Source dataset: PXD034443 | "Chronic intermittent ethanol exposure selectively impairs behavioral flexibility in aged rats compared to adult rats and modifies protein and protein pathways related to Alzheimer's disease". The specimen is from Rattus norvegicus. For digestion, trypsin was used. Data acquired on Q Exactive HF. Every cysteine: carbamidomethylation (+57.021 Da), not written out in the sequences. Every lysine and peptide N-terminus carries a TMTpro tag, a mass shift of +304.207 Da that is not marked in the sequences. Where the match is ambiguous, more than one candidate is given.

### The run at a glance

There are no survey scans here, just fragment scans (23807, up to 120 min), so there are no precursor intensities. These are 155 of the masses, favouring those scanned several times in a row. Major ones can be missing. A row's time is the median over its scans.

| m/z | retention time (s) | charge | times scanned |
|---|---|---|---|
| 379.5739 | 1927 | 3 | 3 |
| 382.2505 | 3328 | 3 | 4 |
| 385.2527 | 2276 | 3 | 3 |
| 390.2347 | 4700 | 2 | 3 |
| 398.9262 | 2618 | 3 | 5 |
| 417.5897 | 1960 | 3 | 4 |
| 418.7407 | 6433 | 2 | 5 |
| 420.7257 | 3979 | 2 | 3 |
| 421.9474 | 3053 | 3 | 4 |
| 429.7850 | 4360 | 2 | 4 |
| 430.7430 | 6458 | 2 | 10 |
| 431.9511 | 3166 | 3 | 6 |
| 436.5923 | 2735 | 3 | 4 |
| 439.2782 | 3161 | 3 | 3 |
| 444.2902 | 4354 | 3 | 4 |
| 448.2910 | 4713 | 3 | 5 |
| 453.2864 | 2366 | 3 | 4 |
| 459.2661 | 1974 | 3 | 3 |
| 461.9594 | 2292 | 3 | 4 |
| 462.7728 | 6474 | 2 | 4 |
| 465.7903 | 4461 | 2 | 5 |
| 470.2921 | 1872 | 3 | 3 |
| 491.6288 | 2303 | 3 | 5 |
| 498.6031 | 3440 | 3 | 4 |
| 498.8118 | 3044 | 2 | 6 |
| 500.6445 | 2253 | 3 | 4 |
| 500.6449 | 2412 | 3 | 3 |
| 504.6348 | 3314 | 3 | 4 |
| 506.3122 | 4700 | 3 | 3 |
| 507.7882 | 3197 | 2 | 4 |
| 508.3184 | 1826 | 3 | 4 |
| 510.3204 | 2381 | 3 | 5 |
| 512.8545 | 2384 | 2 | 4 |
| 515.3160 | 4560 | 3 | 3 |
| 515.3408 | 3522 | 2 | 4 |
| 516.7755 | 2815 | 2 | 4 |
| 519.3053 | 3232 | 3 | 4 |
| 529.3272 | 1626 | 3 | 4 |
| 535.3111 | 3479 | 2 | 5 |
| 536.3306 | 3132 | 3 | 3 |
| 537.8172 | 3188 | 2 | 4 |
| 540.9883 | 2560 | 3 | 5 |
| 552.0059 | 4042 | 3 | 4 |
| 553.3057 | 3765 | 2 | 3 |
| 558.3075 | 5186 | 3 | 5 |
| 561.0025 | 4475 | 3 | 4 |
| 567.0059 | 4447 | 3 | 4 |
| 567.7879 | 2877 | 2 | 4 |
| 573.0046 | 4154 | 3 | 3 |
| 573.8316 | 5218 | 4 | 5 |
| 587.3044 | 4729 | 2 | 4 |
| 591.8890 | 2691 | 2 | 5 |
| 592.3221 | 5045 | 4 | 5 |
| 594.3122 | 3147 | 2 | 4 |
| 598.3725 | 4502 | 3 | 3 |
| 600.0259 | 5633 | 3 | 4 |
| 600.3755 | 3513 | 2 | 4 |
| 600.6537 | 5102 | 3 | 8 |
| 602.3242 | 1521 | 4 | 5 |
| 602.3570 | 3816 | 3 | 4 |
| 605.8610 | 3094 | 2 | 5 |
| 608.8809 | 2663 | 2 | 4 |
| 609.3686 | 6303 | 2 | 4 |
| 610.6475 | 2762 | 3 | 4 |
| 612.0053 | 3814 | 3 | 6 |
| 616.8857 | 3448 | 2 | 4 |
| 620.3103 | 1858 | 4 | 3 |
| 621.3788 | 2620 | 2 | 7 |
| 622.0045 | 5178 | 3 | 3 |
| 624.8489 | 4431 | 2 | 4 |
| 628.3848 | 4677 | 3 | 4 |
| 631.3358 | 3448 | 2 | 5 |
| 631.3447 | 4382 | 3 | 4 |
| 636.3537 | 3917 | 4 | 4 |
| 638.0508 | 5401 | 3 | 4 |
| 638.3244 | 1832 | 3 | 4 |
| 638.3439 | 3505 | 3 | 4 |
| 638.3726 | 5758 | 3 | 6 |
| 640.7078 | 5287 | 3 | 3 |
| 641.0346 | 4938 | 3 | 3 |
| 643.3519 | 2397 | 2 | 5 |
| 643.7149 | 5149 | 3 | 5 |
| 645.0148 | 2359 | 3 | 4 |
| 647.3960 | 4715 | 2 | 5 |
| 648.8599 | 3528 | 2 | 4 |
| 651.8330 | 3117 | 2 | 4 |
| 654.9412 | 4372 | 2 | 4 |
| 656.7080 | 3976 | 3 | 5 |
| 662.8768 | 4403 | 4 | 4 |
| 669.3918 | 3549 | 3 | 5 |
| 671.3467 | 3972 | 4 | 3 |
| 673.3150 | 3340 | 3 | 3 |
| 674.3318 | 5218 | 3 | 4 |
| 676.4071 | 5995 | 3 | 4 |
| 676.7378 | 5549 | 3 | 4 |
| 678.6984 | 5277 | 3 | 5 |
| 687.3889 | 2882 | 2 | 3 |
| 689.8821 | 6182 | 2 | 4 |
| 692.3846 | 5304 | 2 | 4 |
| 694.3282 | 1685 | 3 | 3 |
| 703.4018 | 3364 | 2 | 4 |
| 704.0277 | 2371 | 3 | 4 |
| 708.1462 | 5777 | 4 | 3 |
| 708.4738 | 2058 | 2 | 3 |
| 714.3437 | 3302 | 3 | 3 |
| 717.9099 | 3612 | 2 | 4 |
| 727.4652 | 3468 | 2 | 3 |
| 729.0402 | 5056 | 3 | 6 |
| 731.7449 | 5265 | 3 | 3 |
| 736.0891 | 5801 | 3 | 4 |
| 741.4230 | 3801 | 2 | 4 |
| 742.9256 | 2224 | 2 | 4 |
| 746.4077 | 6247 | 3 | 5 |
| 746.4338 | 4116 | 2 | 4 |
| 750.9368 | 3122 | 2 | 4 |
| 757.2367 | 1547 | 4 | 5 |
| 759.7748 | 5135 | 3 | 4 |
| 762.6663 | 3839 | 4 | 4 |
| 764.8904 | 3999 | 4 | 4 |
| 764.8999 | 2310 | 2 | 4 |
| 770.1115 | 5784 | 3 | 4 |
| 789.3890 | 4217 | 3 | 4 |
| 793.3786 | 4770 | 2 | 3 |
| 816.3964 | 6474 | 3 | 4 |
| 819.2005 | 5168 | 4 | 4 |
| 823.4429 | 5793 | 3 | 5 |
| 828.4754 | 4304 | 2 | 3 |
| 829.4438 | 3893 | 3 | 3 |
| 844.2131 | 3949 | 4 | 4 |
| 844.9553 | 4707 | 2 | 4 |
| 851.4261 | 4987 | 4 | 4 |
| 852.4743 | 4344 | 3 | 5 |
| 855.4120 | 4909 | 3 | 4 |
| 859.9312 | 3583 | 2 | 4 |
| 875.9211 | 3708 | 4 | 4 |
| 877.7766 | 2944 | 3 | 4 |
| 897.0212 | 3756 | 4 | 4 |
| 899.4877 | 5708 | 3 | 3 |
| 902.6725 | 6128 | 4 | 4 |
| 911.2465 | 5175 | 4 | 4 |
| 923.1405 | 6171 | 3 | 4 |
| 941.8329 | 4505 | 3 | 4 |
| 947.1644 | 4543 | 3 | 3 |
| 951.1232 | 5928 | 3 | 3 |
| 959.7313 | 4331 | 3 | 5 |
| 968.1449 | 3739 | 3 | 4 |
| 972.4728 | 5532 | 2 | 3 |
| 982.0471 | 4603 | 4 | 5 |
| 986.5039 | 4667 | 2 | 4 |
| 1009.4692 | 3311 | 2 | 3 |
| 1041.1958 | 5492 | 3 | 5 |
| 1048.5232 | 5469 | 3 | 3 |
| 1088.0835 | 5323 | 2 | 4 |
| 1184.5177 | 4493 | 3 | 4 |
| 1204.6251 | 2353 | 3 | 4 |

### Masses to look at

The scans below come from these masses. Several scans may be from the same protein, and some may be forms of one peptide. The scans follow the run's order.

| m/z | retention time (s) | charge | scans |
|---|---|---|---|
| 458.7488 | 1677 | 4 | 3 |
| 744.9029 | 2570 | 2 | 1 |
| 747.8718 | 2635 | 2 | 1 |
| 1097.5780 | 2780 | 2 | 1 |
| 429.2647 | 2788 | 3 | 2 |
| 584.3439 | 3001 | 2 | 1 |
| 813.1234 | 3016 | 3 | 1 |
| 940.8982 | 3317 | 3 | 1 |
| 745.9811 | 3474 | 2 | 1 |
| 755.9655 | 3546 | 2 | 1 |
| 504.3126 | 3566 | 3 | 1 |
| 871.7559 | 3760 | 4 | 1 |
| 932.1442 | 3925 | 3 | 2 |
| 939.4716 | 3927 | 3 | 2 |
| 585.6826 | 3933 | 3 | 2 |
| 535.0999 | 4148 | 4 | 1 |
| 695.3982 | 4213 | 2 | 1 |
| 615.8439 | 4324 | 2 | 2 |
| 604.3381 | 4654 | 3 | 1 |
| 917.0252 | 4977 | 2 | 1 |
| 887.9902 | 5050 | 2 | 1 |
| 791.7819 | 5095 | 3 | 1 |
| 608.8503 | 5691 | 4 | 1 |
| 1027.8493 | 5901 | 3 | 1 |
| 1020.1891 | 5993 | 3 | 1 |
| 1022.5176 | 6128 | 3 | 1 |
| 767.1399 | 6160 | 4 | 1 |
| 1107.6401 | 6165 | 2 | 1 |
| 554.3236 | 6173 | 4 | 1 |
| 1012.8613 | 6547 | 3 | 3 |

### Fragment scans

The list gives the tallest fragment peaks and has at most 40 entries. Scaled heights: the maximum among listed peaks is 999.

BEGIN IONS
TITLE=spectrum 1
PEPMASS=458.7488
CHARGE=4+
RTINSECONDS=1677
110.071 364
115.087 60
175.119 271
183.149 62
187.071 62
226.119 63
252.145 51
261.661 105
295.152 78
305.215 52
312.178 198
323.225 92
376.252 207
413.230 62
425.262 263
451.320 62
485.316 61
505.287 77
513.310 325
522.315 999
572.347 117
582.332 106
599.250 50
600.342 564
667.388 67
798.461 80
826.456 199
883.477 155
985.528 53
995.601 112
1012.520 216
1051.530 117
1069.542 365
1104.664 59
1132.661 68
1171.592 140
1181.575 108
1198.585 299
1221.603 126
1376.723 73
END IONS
Rank 1: AHSPQGEGEIPLHR, 99%
Annotated peaks: y_1 (175.119) | y_2 (312.178) | y_3 (425.262) | y_4 (522.315) | y_4++ (261.661) | b_1 (376.252) | b_2 (513.310) | b_3 (600.342) | b_5++ (413.230) | y_2-NH3 (295.152) | y_4-NH3 (505.287) | b_3-H2O (582.332) | a_2 (485.316) | a_3 (572.347) | internal GE (187.071) | internal PQ (226.119) | imm H (110.071) | cleaved tag (305.215)

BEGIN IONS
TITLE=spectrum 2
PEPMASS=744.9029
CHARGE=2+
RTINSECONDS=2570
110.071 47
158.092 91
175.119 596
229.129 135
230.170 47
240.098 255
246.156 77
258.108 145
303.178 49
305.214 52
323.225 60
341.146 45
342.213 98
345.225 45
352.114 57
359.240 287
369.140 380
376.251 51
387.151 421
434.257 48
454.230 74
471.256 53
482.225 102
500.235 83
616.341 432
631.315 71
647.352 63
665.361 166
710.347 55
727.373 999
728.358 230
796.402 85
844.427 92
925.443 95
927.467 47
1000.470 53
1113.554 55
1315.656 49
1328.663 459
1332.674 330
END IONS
Rank 1: ALGGPGEEEGIR, 90%
Annotated peaks: y_1 (175.119) | y_3 (345.225) | y_10 (1000.470) | y_11 (1113.554) | b_1 (376.251) | y_1-NH3 (158.092) | y_9-H2O (925.443) | cleaved tag (305.214)

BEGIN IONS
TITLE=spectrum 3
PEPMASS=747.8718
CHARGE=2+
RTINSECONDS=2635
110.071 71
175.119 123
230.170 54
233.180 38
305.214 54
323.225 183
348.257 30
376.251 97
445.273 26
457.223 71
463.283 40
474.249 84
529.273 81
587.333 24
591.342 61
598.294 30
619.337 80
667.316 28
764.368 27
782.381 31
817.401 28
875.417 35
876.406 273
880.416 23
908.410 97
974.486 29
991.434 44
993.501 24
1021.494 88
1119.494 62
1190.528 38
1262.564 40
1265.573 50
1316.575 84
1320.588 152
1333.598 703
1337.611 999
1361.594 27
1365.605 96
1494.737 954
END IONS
Rank 1: AQDECLPAMR, 99%
Annotated peaks: y_1 (175.119) | y_4 (474.249) | y_5 (587.333) | y_7 (876.406) | y_8 (991.434) | y_9 (1119.494) | b_1 (376.251) | b_3 (619.337) | b_5 (908.410) | b_6 (1021.494) | y_4-NH3 (457.223) | a_1 (348.257) | a_3 (591.342) | a_5 (880.416) | a_6 (993.501) | prec (1494.737) | cleaved tag (305.214)

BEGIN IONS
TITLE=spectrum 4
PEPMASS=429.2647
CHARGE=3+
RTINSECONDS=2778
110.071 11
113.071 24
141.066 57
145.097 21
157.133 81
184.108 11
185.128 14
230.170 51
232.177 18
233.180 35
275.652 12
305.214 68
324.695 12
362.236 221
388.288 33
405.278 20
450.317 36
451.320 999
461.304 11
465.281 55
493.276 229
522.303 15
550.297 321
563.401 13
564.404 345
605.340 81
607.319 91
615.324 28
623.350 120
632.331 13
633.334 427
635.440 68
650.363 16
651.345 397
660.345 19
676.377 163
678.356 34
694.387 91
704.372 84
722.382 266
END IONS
Rank 1: GMGTALK, 99%
Annotated peaks: y_1 (451.320) | y_2 (564.404) | y_3 (635.440) | b_1 (362.236) | b_2 (493.276) | b_3 (550.297) | b_4 (651.345) | b_5 (722.382) | b_4-H2O (633.334) | b_5-H2O (704.372) | a_2 (465.281) | a_3 (522.303) | a_4 (623.350) | a_5 (694.387) | internal AL-CO (157.133) | internal AL (185.128) | cleaved tag (305.214)

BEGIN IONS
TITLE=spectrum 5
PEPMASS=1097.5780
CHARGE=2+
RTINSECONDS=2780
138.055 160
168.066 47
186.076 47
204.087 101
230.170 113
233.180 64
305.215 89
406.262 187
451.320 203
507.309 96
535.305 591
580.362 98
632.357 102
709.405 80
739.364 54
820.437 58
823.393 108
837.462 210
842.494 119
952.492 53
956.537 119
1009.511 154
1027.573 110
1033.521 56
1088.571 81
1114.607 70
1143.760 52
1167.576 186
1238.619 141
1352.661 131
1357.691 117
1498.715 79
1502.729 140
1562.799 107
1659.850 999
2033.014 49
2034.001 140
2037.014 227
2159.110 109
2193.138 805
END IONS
Rank 1: TEPPLNASAGDQEEK, 99%
Annotated peaks: y_1 (451.320) | y_2 (580.362) | y_3 (709.405) | y_4 (837.462) | y_5 (952.492) | y_6 (1009.511) | y_8 (1167.576) | y_9 (1238.619) | y_10 (1352.661) | y_12 (1562.799) | y_13 (1659.850) | b_1 (406.262) | b_2 (535.305) | b_3 (632.357) | b_5 (842.494) | b_6 (956.537) | b_7 (1027.573) | b_8 (1114.607) | b_11 (1357.691) | y_4-NH3 (820.437) | a_2 (507.309) | prec-H2O++ (1088.571) | cleaved tag (305.215)

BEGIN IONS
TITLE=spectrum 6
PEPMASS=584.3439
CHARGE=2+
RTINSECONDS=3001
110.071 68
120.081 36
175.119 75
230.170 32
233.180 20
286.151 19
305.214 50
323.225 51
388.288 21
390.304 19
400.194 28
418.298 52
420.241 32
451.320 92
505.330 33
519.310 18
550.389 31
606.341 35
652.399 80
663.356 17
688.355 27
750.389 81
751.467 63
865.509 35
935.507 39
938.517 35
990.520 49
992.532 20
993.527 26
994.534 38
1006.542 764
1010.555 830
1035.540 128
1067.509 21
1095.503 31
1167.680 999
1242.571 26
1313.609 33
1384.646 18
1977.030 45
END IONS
Rank 1: ISFVNQR, 90%
Annotated peaks: y_1 (175.119) | y_5 (663.356) | y_6 (750.389) | b_1 (418.298) | b_2 (505.330) | b_3 (652.399) | b_4 (751.467) | b_5 (865.509) | y_2-NH3 (286.151) | y_3-NH3 (400.194) | a_1 (390.304) | prec (1167.680) | imm F (120.081) | cleaved tag (305.214)

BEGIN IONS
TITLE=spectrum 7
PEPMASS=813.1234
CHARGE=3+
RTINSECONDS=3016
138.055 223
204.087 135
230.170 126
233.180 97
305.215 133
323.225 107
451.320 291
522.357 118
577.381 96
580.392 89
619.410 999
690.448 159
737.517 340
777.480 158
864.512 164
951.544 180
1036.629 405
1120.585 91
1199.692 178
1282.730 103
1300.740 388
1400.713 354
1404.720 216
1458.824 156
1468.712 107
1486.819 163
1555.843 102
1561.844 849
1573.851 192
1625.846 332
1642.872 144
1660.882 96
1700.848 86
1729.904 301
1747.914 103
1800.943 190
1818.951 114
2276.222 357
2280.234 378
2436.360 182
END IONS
Rank 1: KPSDYTWSSSAPAK, 99%
Annotated peaks: y_1 (451.320) | y_2 (522.357) | y_3 (619.410) | y_4 (690.448) | y_5 (777.480) | y_6 (864.512) | y_7 (951.544) | y_13 (1700.848) | b_1 (737.517) | b_4 (1036.629) | b_5 (1199.692) | b_6 (1300.740) | b_7 (1486.819) | b_8 (1573.851) | b_9 (1660.882) | b_10 (1747.914) | b_11 (1818.951) | b_6-H2O (1282.730) | b_8-H2O (1555.843) | b_9-H2O (1642.872) | b_10-H2O (1729.904) | b_11-H2O (1800.943) | a_7 (1458.824) | cleaved tag (305.215)

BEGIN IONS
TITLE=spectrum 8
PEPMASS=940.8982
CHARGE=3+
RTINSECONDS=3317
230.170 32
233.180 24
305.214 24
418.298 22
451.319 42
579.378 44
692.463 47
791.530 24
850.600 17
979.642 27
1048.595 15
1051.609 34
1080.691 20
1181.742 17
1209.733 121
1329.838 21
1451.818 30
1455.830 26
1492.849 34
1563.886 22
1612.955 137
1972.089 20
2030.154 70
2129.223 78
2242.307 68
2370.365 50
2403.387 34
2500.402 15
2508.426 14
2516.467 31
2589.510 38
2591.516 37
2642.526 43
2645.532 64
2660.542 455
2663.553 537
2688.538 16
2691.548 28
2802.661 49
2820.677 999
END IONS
Rank 1: no peptide assigned

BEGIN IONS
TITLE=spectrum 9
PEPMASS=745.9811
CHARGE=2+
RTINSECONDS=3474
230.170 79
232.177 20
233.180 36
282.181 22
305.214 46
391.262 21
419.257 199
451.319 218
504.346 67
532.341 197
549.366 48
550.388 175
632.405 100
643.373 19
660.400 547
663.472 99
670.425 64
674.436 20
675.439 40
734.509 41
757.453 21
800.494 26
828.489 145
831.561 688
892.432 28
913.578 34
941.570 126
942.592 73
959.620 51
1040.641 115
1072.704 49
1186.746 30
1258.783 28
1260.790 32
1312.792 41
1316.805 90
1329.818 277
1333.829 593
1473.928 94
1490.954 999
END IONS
Rank 1: NLQPAIVK, 99%
Annotated peaks: y_1 (451.319) | y_2 (550.388) | y_3 (663.472) | y_4 (734.509) | y_5 (831.561) | y_6 (959.620) | y_7 (1072.704) | b_1 (419.257) | b_2 (532.341) | b_3 (660.400) | b_4 (757.453) | b_5 (828.489) | b_6 (941.570) | b_7 (1040.641) | y_6-NH3 (942.592) | b_3-NH3 (643.373) | a_1 (391.262) | a_2 (504.346) | a_3 (632.405) | a_5 (800.494) | a_6 (913.578) | prec (1490.954) | internal PAI (282.181) | cleaved tag (305.214)

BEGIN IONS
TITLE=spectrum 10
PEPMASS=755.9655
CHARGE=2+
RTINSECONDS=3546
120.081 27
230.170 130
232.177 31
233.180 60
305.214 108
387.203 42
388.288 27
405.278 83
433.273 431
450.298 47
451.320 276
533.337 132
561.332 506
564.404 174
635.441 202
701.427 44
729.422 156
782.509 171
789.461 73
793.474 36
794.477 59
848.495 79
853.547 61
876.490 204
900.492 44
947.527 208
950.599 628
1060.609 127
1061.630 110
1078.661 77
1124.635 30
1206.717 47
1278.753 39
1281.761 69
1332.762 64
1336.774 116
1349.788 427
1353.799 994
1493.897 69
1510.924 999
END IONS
Rank 1: QQPAFALK, 99%
Annotated peaks: y_1 (451.320) | y_2 (564.404) | y_3 (635.441) | y_4 (782.509) | y_5 (853.547) | y_6 (950.599) | y_7 (1078.661) | b_1 (433.273) | b_2 (561.332) | b_4 (729.422) | b_5 (876.490) | b_6 (947.527) | b_7 (1060.609) | y_7-NH3 (1061.630) | a_1 (405.278) | a_2 (533.337) | a_4 (701.427) | a_5 (848.495) | prec (1510.924) | internal PAFA (387.203) | imm F (120.081) | cleaved tag (305.214)

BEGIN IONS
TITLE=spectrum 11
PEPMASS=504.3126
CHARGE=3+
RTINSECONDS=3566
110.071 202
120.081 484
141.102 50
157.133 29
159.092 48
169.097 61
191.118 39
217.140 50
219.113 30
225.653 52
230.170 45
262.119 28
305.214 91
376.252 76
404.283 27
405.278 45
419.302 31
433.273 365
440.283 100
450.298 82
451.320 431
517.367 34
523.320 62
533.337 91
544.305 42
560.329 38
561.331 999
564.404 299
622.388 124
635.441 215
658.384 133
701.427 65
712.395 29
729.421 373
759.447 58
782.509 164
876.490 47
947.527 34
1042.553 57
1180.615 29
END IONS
The same neutral mass as scan 10, at another charge and at about the same time. Recurring here: scan 10's b_2, b_4, b_5, b_6, y_1, y_2, y_3 and y_4.
Rank 1: QQPAFALK, 99%
Annotated peaks: y_1 (451.320) | y_2 (564.404) | y_3 (635.441) | y_4 (782.509) | b_1 (433.273) | b_2 (561.331) | b_3 (658.384) | b_4 (729.421) | b_5 (876.490) | b_6 (947.527) | b_2-NH3 (544.305) | b_4-NH3 (712.395) | a_1 (405.278) | a_2 (533.337) | a_4 (701.427) | internal PA-CO (141.102) | internal PA (169.097) | internal AF-CO (191.118) | internal AF (219.113) | imm F (120.081) | cleaved tag (305.214)

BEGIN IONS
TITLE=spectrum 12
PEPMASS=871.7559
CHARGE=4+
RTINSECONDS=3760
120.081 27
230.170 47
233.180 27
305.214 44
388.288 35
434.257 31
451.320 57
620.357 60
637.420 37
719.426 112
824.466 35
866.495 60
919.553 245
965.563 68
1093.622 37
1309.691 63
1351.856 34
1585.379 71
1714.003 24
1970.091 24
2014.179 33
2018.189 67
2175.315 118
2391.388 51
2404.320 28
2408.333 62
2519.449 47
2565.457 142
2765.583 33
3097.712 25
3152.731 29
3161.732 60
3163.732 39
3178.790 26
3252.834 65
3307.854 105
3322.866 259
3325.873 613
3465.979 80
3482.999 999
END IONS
Rank 1: ESVVFVQTDKPMYKPGQSVK, 99%
Annotated peaks: y_1 (451.320) | y_3 (637.420) | y_6 (919.553) | y_7 (1351.856) | y_11 (2175.315) | y_13 (2391.388) | y_14 (2519.449) | y_16 (2765.583) | b_1 (434.257) | b_3 (620.357) | b_4 (719.426) | b_5 (866.495) | b_6 (965.563) | b_7 (1093.622) | b_9 (1309.691) | b_12 (1970.091) | b_14 (2565.457) | internal KPMY (824.466) | imm F (120.081) | cleaved tag (305.214)

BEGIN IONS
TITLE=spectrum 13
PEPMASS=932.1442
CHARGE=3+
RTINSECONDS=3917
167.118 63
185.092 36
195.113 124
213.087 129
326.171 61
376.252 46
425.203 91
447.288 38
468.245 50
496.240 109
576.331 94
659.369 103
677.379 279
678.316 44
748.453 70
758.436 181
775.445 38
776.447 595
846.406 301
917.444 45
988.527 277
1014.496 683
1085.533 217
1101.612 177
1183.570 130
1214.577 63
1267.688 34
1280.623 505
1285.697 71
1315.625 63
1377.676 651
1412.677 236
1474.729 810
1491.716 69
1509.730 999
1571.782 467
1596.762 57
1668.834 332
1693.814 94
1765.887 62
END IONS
Rank 1: AAETVPDLPSPPTEAPAPASNTSNR, 99%
Annotated peaks: y_6 (678.316) | y_8 (846.406) | y_9 (917.444) | y_10 (1014.496) | y_11 (1085.533) | y_12 (1214.577) | y_13 (1315.625) | y_14 (1412.677) | y_15 (1509.730) | y_16 (1596.762) | y_17 (1693.814) | b_1 (376.252) | b_2 (447.288) | b_3 (576.331) | b_4 (677.379) | b_5 (776.447) | b_7 (988.527) | b_8 (1101.612) | b_10 (1285.697) | y_15-H2O (1491.716) | b_4-H2O (659.369) | b_5-H2O (758.436) | b_10-H2O (1267.688) | a_5 (748.453) | internal PP-CO (167.118) | internal PS (185.092) | internal PP (195.113) | internal PD (213.087) | internal PDL (326.171) | internal PPTE (425.203) | internal PPTEA (496.240)

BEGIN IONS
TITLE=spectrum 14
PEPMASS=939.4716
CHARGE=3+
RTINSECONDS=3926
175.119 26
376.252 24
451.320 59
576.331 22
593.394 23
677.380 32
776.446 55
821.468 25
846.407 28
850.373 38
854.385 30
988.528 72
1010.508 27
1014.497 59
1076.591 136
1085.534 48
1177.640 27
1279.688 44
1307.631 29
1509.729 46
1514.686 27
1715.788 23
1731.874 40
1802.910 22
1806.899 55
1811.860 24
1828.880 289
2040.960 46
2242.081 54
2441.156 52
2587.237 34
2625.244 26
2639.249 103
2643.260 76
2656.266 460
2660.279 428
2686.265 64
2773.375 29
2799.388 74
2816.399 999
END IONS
Rank 1: AAETVPDLPSPPTEAPAPASNTSNR, carrying a sodium ion in place of a proton (+21.982 Da) at an undetermined site, 40%
Annotated peaks: y_1 (175.119) | y_8 (846.407) | y_10 (1014.497) | y_11 (1085.534) | y_15 (1509.729) | y_18 (1806.899) | y_20 (2040.960) | y_24 (2441.156) | b_1 (376.252) | b_3 (576.331) | b_4 (677.380) | b_5 (776.446) | b_7 (1010.508) | b_14 (1731.874) | b_15 (1802.910) | b_24-NH3 (2625.244) | prec (2816.399)

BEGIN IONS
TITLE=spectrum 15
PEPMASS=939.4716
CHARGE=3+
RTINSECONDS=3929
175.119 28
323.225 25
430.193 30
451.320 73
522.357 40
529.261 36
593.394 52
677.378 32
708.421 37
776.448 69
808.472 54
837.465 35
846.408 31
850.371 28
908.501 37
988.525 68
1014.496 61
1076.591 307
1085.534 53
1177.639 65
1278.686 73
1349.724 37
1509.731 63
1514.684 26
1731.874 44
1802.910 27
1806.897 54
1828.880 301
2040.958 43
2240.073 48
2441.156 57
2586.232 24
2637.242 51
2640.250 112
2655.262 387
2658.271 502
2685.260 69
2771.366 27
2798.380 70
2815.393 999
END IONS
Rank 1: AAETVPDLPSPPTEAPAPASNTSNR and a sodium ion in place of a proton (+21.982 Da), position not fixed by the fragments, 40%
Annotated peaks: y_1 (175.119) | y_8 (846.408) | y_10 (1014.496) | y_11 (1085.534) | y_15 (1509.731) | y_18 (1806.897) | y_20 (2040.958) | y_24 (2441.156) | b_4 (677.378) | b_5 (776.448) | b_14 (1731.874) | b_15 (1802.910)

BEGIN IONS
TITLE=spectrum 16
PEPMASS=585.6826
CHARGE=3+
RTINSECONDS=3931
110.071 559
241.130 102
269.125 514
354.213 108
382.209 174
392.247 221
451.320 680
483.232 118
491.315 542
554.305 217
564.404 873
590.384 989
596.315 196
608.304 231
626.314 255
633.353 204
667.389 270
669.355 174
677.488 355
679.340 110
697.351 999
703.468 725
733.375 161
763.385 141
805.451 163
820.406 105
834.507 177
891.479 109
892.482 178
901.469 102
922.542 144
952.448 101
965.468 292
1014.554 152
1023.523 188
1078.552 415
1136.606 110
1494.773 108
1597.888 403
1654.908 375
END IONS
Rank 1: SM[Oxidation]SAPGNLLLK, 99%
Annotated peaks: y_1 (451.320) | y_2 (564.404) | y_3 (677.488) | b_1 (392.247) | b_3 (626.314) | b_4 (697.351) | b_7 (965.468) | b_8 (1078.552) | b_3-H2O (608.304) | b_4-CH4SO (633.353) | b_4-H2O (679.340) | b_7-CH4SO (901.469) | b_8-CH4SO (1014.554) | a_4 (669.355) | internal PGN (269.125) | internal PGNL (382.209)

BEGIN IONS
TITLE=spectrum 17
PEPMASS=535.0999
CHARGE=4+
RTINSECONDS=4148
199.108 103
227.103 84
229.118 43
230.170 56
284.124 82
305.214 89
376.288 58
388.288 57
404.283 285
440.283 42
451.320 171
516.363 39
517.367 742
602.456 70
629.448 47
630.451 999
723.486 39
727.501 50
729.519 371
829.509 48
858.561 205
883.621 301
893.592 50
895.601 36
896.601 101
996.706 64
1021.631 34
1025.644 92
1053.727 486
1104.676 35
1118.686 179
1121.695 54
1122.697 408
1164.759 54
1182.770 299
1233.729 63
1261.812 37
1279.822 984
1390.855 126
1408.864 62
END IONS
Rank 1: VLIVEPEGIKK, 99%
Annotated peaks: y_1 (451.320) | y_2 (883.621) | y_3 (996.706) | y_4 (1053.727) | y_5 (1182.770) | y_6 (1279.822) | y_7 (1408.864) | b_1 (404.283) | b_2 (517.367) | b_3 (630.451) | b_4 (729.519) | b_5 (858.561) | y_5-H2O (1164.759) | y_6-H2O (1261.812) | y_7-H2O (1390.855) | a_1 (376.288) | a_3 (602.456) | internal EP-CO (199.108) | internal EP (227.103) | internal VE (229.118) | internal PEG (284.124) | internal PEGIK (829.509) | cleaved tag (305.214)

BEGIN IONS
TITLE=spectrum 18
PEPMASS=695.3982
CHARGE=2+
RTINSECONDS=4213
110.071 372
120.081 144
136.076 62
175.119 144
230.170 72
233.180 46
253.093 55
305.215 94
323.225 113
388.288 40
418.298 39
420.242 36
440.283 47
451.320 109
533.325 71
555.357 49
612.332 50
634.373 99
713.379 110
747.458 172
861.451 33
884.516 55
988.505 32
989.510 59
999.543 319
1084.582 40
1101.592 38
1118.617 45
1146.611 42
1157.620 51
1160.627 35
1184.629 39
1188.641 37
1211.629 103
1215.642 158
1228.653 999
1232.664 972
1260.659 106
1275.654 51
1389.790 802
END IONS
Rank 1: SGYTFQLLR at M+1, 80%
Annotated peaks: y_1 (175.119) | b_3 (612.332) | b_4 (713.379) | b_6 (988.505) | b_7 (1101.592) | imm F (120.081) | imm Y (136.076) | cleaved tag (305.215) | b_6 M+1 (989.510)

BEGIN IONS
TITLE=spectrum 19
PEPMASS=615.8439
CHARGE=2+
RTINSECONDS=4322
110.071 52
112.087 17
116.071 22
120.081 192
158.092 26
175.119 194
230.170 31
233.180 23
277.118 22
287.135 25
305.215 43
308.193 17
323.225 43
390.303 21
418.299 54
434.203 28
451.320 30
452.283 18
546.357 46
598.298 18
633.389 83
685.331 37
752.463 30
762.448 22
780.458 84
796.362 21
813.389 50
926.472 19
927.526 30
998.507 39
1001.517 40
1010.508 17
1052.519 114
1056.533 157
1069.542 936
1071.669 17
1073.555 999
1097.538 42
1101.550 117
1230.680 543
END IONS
Rank 1: LQSFFER, 99%
Annotated peaks: y_1 (175.119) | y_4 (598.298) | y_5 (685.331) | y_6 (813.389) | b_1 (418.299) | b_2 (546.357) | b_3 (633.389) | b_4 (780.458) | b_5 (927.526) | y_1-NH3 (158.092) | y_2-NH3 (287.135) | y_3-NH3 (434.203) | y_6-NH3 (796.362) | b_4-H2O (762.448) | a_1 (390.303) | a_4 (752.463) | prec (1230.680) | imm R-NH3 (112.087) | imm F (120.081) | cleaved tag (305.215)

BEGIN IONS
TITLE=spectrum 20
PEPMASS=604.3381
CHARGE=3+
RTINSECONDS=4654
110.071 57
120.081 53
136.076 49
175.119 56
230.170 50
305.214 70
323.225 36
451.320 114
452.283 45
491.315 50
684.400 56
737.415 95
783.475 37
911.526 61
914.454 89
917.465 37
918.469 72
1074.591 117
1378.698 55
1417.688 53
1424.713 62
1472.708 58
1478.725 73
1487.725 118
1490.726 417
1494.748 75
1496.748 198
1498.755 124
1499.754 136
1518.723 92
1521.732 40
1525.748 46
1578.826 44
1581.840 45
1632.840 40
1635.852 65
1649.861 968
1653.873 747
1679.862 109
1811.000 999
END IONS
Rank 1: no confident match

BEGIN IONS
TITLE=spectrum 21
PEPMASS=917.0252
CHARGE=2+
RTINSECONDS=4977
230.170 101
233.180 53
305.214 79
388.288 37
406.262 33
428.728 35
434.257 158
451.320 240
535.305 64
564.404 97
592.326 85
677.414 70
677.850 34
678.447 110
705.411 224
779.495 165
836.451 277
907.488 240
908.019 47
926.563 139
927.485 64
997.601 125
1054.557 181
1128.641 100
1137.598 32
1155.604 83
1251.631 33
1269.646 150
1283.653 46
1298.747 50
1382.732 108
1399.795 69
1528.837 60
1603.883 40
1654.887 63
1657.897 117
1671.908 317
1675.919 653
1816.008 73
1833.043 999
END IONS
Rank 1: ETGLMAFTNLK, 99%
Annotated peaks: y_1 (451.320) | y_2 (564.404) | y_3 (678.447) | y_4 (779.495) | y_5 (926.563) | y_6 (997.601) | y_7 (1128.641) | y_9 (1298.747) | y_10 (1399.795) | b_1 (434.257) | b_2 (535.305) | b_3 (592.326) | b_4 (705.411) | b_5 (836.451) | b_6 (907.488) | b_7 (1054.557) | b_8 (1155.604) | b_9 (1269.646) | b_10 (1382.732) | b_8-H2O (1137.598) | b_9-H2O (1251.631) | a_1 (406.262) | a_4 (677.414) | prec-H2O++ (908.019) | prec (1833.043) | cleaved tag (305.214)

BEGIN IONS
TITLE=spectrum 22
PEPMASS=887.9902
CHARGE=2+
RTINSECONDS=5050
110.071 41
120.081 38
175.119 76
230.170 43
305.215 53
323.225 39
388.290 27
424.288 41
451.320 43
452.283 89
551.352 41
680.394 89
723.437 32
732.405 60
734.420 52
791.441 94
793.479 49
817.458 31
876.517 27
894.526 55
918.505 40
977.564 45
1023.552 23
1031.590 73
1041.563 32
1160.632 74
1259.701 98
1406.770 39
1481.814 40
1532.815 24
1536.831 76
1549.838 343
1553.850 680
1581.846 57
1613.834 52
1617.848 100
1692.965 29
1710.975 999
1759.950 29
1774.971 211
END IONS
Rank 1: FVELTM[Oxidation]PYSVIR, 90%
Annotated peaks: y_1 (175.119) | y_6 (734.420) | b_1 (452.283) | b_2 (551.352) | b_3 (680.394) | b_4 (793.479) | b_5 (894.526) | b_6 (1041.563) | y_7-CH4SO (817.458) | y_8-CH4SO (918.505) | y_9-CH4SO (1031.590) | y_10-CH4SO (1160.632) | y_11-CH4SO (1259.701) | b_5-H2O (876.517) | b_6-CH4SO (977.564) | b_6-H2O (1023.552) | a_1 (424.288) | prec (1774.971) | imm F (120.081) | cleaved tag (305.215)

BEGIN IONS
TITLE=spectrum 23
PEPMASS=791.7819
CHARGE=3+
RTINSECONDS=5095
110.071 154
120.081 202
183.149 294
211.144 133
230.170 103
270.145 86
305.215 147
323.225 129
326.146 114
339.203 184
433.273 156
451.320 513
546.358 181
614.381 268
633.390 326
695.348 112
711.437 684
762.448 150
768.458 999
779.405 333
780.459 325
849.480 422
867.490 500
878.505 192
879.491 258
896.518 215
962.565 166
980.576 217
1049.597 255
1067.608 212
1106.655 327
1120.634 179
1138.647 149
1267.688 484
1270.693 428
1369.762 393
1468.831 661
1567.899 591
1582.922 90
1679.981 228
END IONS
Rank 1: QLSFSLSAEPIQGPYK, 99%
Annotated peaks: y_1 (451.320) | y_2 (614.381) | y_3 (711.437) | y_4 (768.458) | y_5 (896.518) | y_7 (1106.655) | b_1 (433.273) | b_2 (546.358) | b_3 (633.390) | b_4 (780.459) | b_5 (867.490) | b_6 (980.576) | b_7 (1067.608) | b_8 (1138.647) | b_9 (1267.688) | y_5-NH3 (879.491) | b_4-H2O (762.448) | b_5-H2O (849.480) | b_6-H2O (962.565) | b_7-H2O (1049.597) | b_8-H2O (1120.634) | internal PI-CO (183.149) | internal PI (211.144) | internal PIQ (339.203) | imm F (120.081) | cleaved tag (305.215)

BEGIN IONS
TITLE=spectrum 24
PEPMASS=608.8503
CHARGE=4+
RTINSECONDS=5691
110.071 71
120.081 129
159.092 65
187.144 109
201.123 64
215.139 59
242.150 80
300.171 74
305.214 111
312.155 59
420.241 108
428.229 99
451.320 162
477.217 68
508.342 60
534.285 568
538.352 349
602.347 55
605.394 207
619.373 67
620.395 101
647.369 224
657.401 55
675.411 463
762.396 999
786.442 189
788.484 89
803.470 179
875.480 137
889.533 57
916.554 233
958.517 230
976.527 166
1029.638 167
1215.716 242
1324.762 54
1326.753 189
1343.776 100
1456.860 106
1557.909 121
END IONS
Rank 1: DNIDITLQWLIQHSK, 99%
Annotated peaks: y_1 (451.320) | y_2 (538.352) | y_3 (675.411) | y_4 (803.470) | y_5 (916.554) | y_6 (1029.638) | y_7 (1215.716) | y_8 (1343.776) | y_9 (1456.860) | y_10 (1557.909) | b_1 (420.241) | b_2 (534.285) | b_3 (647.369) | b_4 (762.396) | b_5 (875.480) | b_6 (976.527) | y_3-H2O (657.401) | y_4-NH3 (786.442) | y_8-NH3 (1326.753) | b_6-H2O (958.517) | a_3 (619.373) | internal IT-CO (187.144) | internal IT (215.139) | internal LQ (242.150) | internal WL (300.171) | internal LQW (428.229) | imm H (110.071) | imm W (159.092) | cleaved tag (305.214)

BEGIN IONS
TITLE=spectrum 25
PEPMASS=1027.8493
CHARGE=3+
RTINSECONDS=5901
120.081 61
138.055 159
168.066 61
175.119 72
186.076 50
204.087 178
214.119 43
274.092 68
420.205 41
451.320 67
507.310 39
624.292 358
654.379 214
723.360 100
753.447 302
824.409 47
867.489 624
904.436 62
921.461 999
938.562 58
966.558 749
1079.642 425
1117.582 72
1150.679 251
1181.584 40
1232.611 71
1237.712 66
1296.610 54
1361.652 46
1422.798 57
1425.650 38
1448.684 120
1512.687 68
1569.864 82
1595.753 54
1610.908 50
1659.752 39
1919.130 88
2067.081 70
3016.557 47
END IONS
Rank 1: TTFVNVIASGQFSEDM[Oxidation]IPTVGFNMR, 99%
Annotated peaks: y_1 (175.119) | y_3 (420.205) | y_5 (624.292) | y_6 (723.360) | y_7 (824.409) | y_8 (921.461) | y_10 (1181.584) | y_11 (1296.610) | y_12 (1425.650) | y_13 (1512.687) | y_14 (1659.752) | b_2 (507.310) | b_3 (654.379) | b_4 (753.447) | b_5 (867.489) | b_6 (966.558) | b_7 (1079.642) | b_8 (1150.679) | b_9 (1237.712) | b_11 (1422.798) | b_12 (1569.864) | y_8-NH3 (904.436) | y_10-CH4SO (1117.582) | y_11-CH4SO (1232.611) | y_12-CH4SO (1361.652) | y_13-CH4SO (1448.684) | y_14-CH4SO (1595.753) | a_6 (938.562) | internal VN (214.119) | imm F (120.081)

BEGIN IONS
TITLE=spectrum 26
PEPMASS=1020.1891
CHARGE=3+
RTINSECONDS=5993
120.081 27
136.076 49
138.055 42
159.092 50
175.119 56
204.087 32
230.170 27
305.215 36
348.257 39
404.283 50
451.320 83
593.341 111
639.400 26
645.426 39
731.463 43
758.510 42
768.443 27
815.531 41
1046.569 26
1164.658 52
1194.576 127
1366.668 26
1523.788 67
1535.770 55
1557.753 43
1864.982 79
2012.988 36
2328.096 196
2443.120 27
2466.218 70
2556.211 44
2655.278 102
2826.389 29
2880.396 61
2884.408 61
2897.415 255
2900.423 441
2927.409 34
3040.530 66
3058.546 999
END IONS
Rank 1: VVLDGEEVQIDILDTAGQEDYAAIR + a sodium ion in place of a proton (+21.982 Da) (site open), 40%
Annotated peaks: y_1 (175.119) | y_5 (593.341) | y_11 (1194.576) | y_14 (1535.770) | y_18 (2012.988) | y_21 (2328.096) | y_22 (2443.120) | y_23 (2556.211) | y_24 (2655.278) | b_1 (404.283) | b_4 (731.463) | b_7 (1046.569) | b_11 (1523.788) | b_14 (1864.982) | b_20 (2466.218) | prec (3058.546) | imm Y (136.076) | cleaved tag (305.215)

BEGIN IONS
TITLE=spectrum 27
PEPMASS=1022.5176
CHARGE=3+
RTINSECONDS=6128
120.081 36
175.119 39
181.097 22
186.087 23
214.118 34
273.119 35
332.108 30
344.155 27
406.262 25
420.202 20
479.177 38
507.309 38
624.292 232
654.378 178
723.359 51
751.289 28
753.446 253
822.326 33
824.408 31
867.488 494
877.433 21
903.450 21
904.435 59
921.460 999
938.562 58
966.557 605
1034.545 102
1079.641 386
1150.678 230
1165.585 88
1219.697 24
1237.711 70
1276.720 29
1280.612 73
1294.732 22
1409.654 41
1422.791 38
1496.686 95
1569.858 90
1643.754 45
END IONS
Against scan 25, this peptide measures about 16.00 Da lighter. Recurring here: that scan's b_11, b_12, y_1, y_3, y_5, y_6, y_7 and y_8. Moved by the same mass: scan 25's y_10 to 1165.585, y_11 to 1280.612, y_12 to 1409.654, y_13 to 1496.686, y_14 to 1643.754.
Rank 1: TTFVNVIASGQFSEDMIPTVGFNMR, 99%
Annotated peaks: y_1 (175.119) | y_3 (420.202) | y_5 (624.292) | y_6 (723.359) | y_7 (824.408) | y_8 (921.460) | y_9 (1034.545) | y_10 (1165.585) | y_11 (1280.612) | y_12 (1409.654) | y_13 (1496.686) | y_14 (1643.754) | b_1 (406.262) | b_2 (507.309) | b_3 (654.378) | b_4 (753.446) | b_5 (867.488) | b_6 (966.557) | b_7 (1079.641) | b_8 (1150.678) | b_9 (1237.711) | b_10 (1294.732) | b_11 (1422.791) | b_12 (1569.858) | y_8-H2O (903.450) | y_8-NH3 (904.435) | b_9-H2O (1219.697) | b_10-H2O (1276.720) | a_6 (938.562) | internal GQ (186.087) | internal VN (214.118) | internal SGQ (273.119) | internal SED (332.108) | internal ASGQ (344.155) | internal FSED (479.177) | imm F (120.081)

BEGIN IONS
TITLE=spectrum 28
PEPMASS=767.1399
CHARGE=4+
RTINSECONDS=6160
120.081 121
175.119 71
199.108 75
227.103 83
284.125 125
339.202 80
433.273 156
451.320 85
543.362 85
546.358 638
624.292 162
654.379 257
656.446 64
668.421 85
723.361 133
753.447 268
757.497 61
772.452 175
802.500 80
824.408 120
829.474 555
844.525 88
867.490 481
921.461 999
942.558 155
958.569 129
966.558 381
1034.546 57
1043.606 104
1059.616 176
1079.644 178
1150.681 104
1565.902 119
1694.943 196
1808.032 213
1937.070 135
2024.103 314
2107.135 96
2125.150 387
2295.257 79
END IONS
Same neutral mass as scan 27, in a different charge state. The peaks in common include that scan's b_7, b_8, y_1, y_5, y_6, y_7, y_8 and y_9.
Rank 1: TTFVNVIASGQFSEDMIPTVGFNMR, 99%
Annotated peaks: y_1 (175.119) | y_5 (624.292) | y_6 (723.361) | y_7 (824.408) | y_8 (921.461) | y_9 (1034.546) | b_3 (654.379) | b_4 (753.447) | b_5 (867.490) | b_6 (966.558) | b_7 (1079.644) | b_8 (1150.681) | internal PT (199.108) | imm F (120.081)

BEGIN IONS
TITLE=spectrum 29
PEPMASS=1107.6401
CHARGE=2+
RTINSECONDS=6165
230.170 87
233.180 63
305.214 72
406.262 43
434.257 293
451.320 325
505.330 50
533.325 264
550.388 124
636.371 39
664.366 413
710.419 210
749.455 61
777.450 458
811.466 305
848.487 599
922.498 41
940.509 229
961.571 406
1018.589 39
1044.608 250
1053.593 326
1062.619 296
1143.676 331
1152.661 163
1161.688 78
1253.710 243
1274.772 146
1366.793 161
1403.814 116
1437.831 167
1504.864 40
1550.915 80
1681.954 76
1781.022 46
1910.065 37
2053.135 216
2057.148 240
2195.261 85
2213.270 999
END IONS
Rank 1: EVMLALTVLETCVK, 99%
Annotated peaks: y_1 (451.320) | y_2 (550.388) | y_3 (710.419) | y_4 (811.466) | y_5 (940.509) | y_6 (1053.593) | y_7 (1152.661) | y_8 (1253.710) | y_9 (1366.793) | y_10 (1437.831) | y_11 (1550.915) | y_12 (1681.954) | y_13 (1781.022) | b_1 (434.257) | b_2 (533.325) | b_3 (664.366) | b_4 (777.450) | b_5 (848.487) | b_6 (961.571) | b_7 (1062.619) | b_8 (1161.688) | b_9 (1274.772) | b_10 (1403.814) | b_11 (1504.864) | y_5-H2O (922.498) | b_7-H2O (1044.608) | b_8-H2O (1143.676) | a_1 (406.262) | a_2 (505.330) | a_3 (636.371) | a_4 (749.455) | cleaved tag (305.214)

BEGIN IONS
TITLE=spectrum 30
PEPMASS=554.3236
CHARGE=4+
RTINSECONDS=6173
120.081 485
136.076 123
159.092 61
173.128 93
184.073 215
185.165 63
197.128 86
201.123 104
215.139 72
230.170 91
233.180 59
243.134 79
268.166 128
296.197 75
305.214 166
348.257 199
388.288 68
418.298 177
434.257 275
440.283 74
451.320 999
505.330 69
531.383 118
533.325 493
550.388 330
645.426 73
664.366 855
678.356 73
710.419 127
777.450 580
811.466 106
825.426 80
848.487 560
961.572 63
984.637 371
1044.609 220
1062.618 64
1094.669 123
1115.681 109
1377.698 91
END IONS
The same neutral mass as scan 29, at another charge and at about the same time. Shared peaks include that scan's b_4, b_5, b_6, b_7, y_1, y_2, y_3 and y_4.
Rank 1: EVMLALTVLETCVK, 99%
Annotated peaks: y_1 (451.320) | y_2 (550.388) | y_3 (710.419) | y_4 (811.466) | b_1 (434.257) | b_2 (533.325) | b_3 (664.366) | b_4 (777.450) | b_5 (848.487) | b_6 (961.572) | b_7 (1062.618) | b_7-H2O (1044.609) | a_2 (505.330) | internal TV-CO (173.128) | internal LT-H2O (197.128) | internal TV (201.123) | internal LT (215.139) | internal LE (243.134) | cleaved tag (305.214)

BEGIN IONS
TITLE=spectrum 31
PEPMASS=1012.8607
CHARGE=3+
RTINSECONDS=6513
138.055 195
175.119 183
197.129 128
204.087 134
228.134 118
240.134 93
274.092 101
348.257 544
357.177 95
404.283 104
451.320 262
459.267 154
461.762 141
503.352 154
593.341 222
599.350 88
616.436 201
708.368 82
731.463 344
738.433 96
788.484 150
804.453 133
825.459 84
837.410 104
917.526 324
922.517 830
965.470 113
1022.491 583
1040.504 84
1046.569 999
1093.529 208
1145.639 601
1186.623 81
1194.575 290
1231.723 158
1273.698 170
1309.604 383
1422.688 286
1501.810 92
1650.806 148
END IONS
Rank 1: VVLDGEEVQIDILDTAGQEDYAAIR, 99%
Annotated peaks: y_1 (175.119) | y_5 (593.341) | y_6 (708.368) | y_7 (837.410) | y_8 (965.470) | y_9 (1022.491) | y_10 (1093.529) | y_11 (1194.575) | y_12 (1309.604) | y_13 (1422.688) | y_15 (1650.806) | b_1 (404.283) | b_2 (503.352) | b_3 (616.436) | b_4 (731.463) | b_5 (788.484) | b_6 (917.526) | b_7 (1046.569) | b_8 (1145.639) | b_9 (1273.698) | b_11 (1501.810) | internal VQ (228.134) | internal EVQ (357.177)

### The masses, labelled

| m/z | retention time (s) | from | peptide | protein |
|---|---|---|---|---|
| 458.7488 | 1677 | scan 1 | AHSPQGEGEIPLHR | Shank3 |
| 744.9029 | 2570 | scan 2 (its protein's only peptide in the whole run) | ALGGPGEEEGIR | Nckap5l (rests on one peptide) |
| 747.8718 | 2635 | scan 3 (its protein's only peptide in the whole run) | AQDECLPAMR | Hrg (rests on one peptide) |
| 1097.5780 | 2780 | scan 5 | TEPPLNASAGDQEEK | Hyou1 |
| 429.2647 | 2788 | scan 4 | GMGTALK | Phb2 |
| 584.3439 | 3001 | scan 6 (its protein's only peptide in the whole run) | ISFVNQR | Mtm1 (rests on one peptide) |
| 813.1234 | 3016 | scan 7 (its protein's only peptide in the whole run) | KPSDYTWSSSAPAK | Asb13 (rests on one peptide) |
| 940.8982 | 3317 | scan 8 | no label | - |
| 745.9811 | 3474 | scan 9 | NLQPAIVK | A1i3 (or a close relative) |
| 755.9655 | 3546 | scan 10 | QQPAFALK | A1i3 (or a close relative) |
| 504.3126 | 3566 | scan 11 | QQPAFALK | A1i3 (or a close relative) |
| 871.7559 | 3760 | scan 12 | ESVVFVQTDKPMYKPGQSVK | A1i3 (or a close relative) |
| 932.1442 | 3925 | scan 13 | AAETVPDLPSPPTEAPAPASNTSNR | Tom1l2 |
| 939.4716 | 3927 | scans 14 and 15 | AAETVPDLPSPPTEAPAPASNTSNR and a sodium ion in place of a proton (+21.982 Da), position not fixed by the fragments (only a guess) | Tom1l2, if the peptide is right |
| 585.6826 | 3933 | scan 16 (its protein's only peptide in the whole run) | SM[Oxidation]SAPGNLLLK | Camkk1 (rests on one peptide) |
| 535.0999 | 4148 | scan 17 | VLIVEPEGIKK | A1i3 (or a close relative) |
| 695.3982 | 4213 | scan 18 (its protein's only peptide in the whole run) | SGYTFQLLR at M+1 (uncertain) | Hrg, if the peptide is right (rests on one peptide) |
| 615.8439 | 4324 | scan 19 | LQSFFER | Gdap1l1 |
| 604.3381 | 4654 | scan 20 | no label | - |
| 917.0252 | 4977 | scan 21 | ETGLMAFTNLK | A1i3 |
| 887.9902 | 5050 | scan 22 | FVELTM[Oxidation]PYSVIR | A1i3 (or a close relative) |
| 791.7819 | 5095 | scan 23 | QLSFSLSAEPIQGPYK | A1i3 (or a close relative) |
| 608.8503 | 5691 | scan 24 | DNIDITLQWLIQHSK | Arl8b |
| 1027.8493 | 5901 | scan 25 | TTFVNVIASGQFSEDM[Oxidation]IPTVGFNMR | Arl8b |
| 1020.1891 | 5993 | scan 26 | VVLDGEEVQIDILDTAGQEDYAAIR with a sodium ion in place of a proton (+21.982 Da); the site is not settled (only a guess) | Ralb (or a close relative), if the peptide is right |
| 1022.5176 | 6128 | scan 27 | TTFVNVIASGQFSEDMIPTVGFNMR | Arl8b |
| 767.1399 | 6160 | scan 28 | TTFVNVIASGQFSEDMIPTVGFNMR | Arl8b |
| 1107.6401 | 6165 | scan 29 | EVMLALTVLETCVK | Tom1l2 |
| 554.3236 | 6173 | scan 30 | EVMLALTVLETCVK | Tom1l2 |
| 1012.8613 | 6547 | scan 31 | VVLDGEEVQIDILDTAGQEDYAAIR | Ralb (or a close relative) |

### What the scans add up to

- Scans 9, 10, 11, 12, 17, 21, 22 and 23: 7 peptides of Alpha-1-inhibitor 3 (A1i3, P14046). These scans cover residues 126-145, 189-204, 661-671, 796-807, 905-915, 1340-1347 and 1444-1451 of its 1477 residues. 6 of the peptides could also come from a close relative.
- Scans 13, 29 and 30: 2 peptides of Target of myb1 like 2 membrane trafficking protein (Tom1l2, A0A8I5ZP70). These scans cover residues 66-79 and 491-515 of its 528 residues. Scans 14 and 15 may belong here too.
- Scans 24, 25, 27 and 28: 2 peptides of ADP-ribosylation factor-like protein 8B (Arl8b, Q66HA6). These scans cover residues 34-58 and 168-182 of its 186 residues.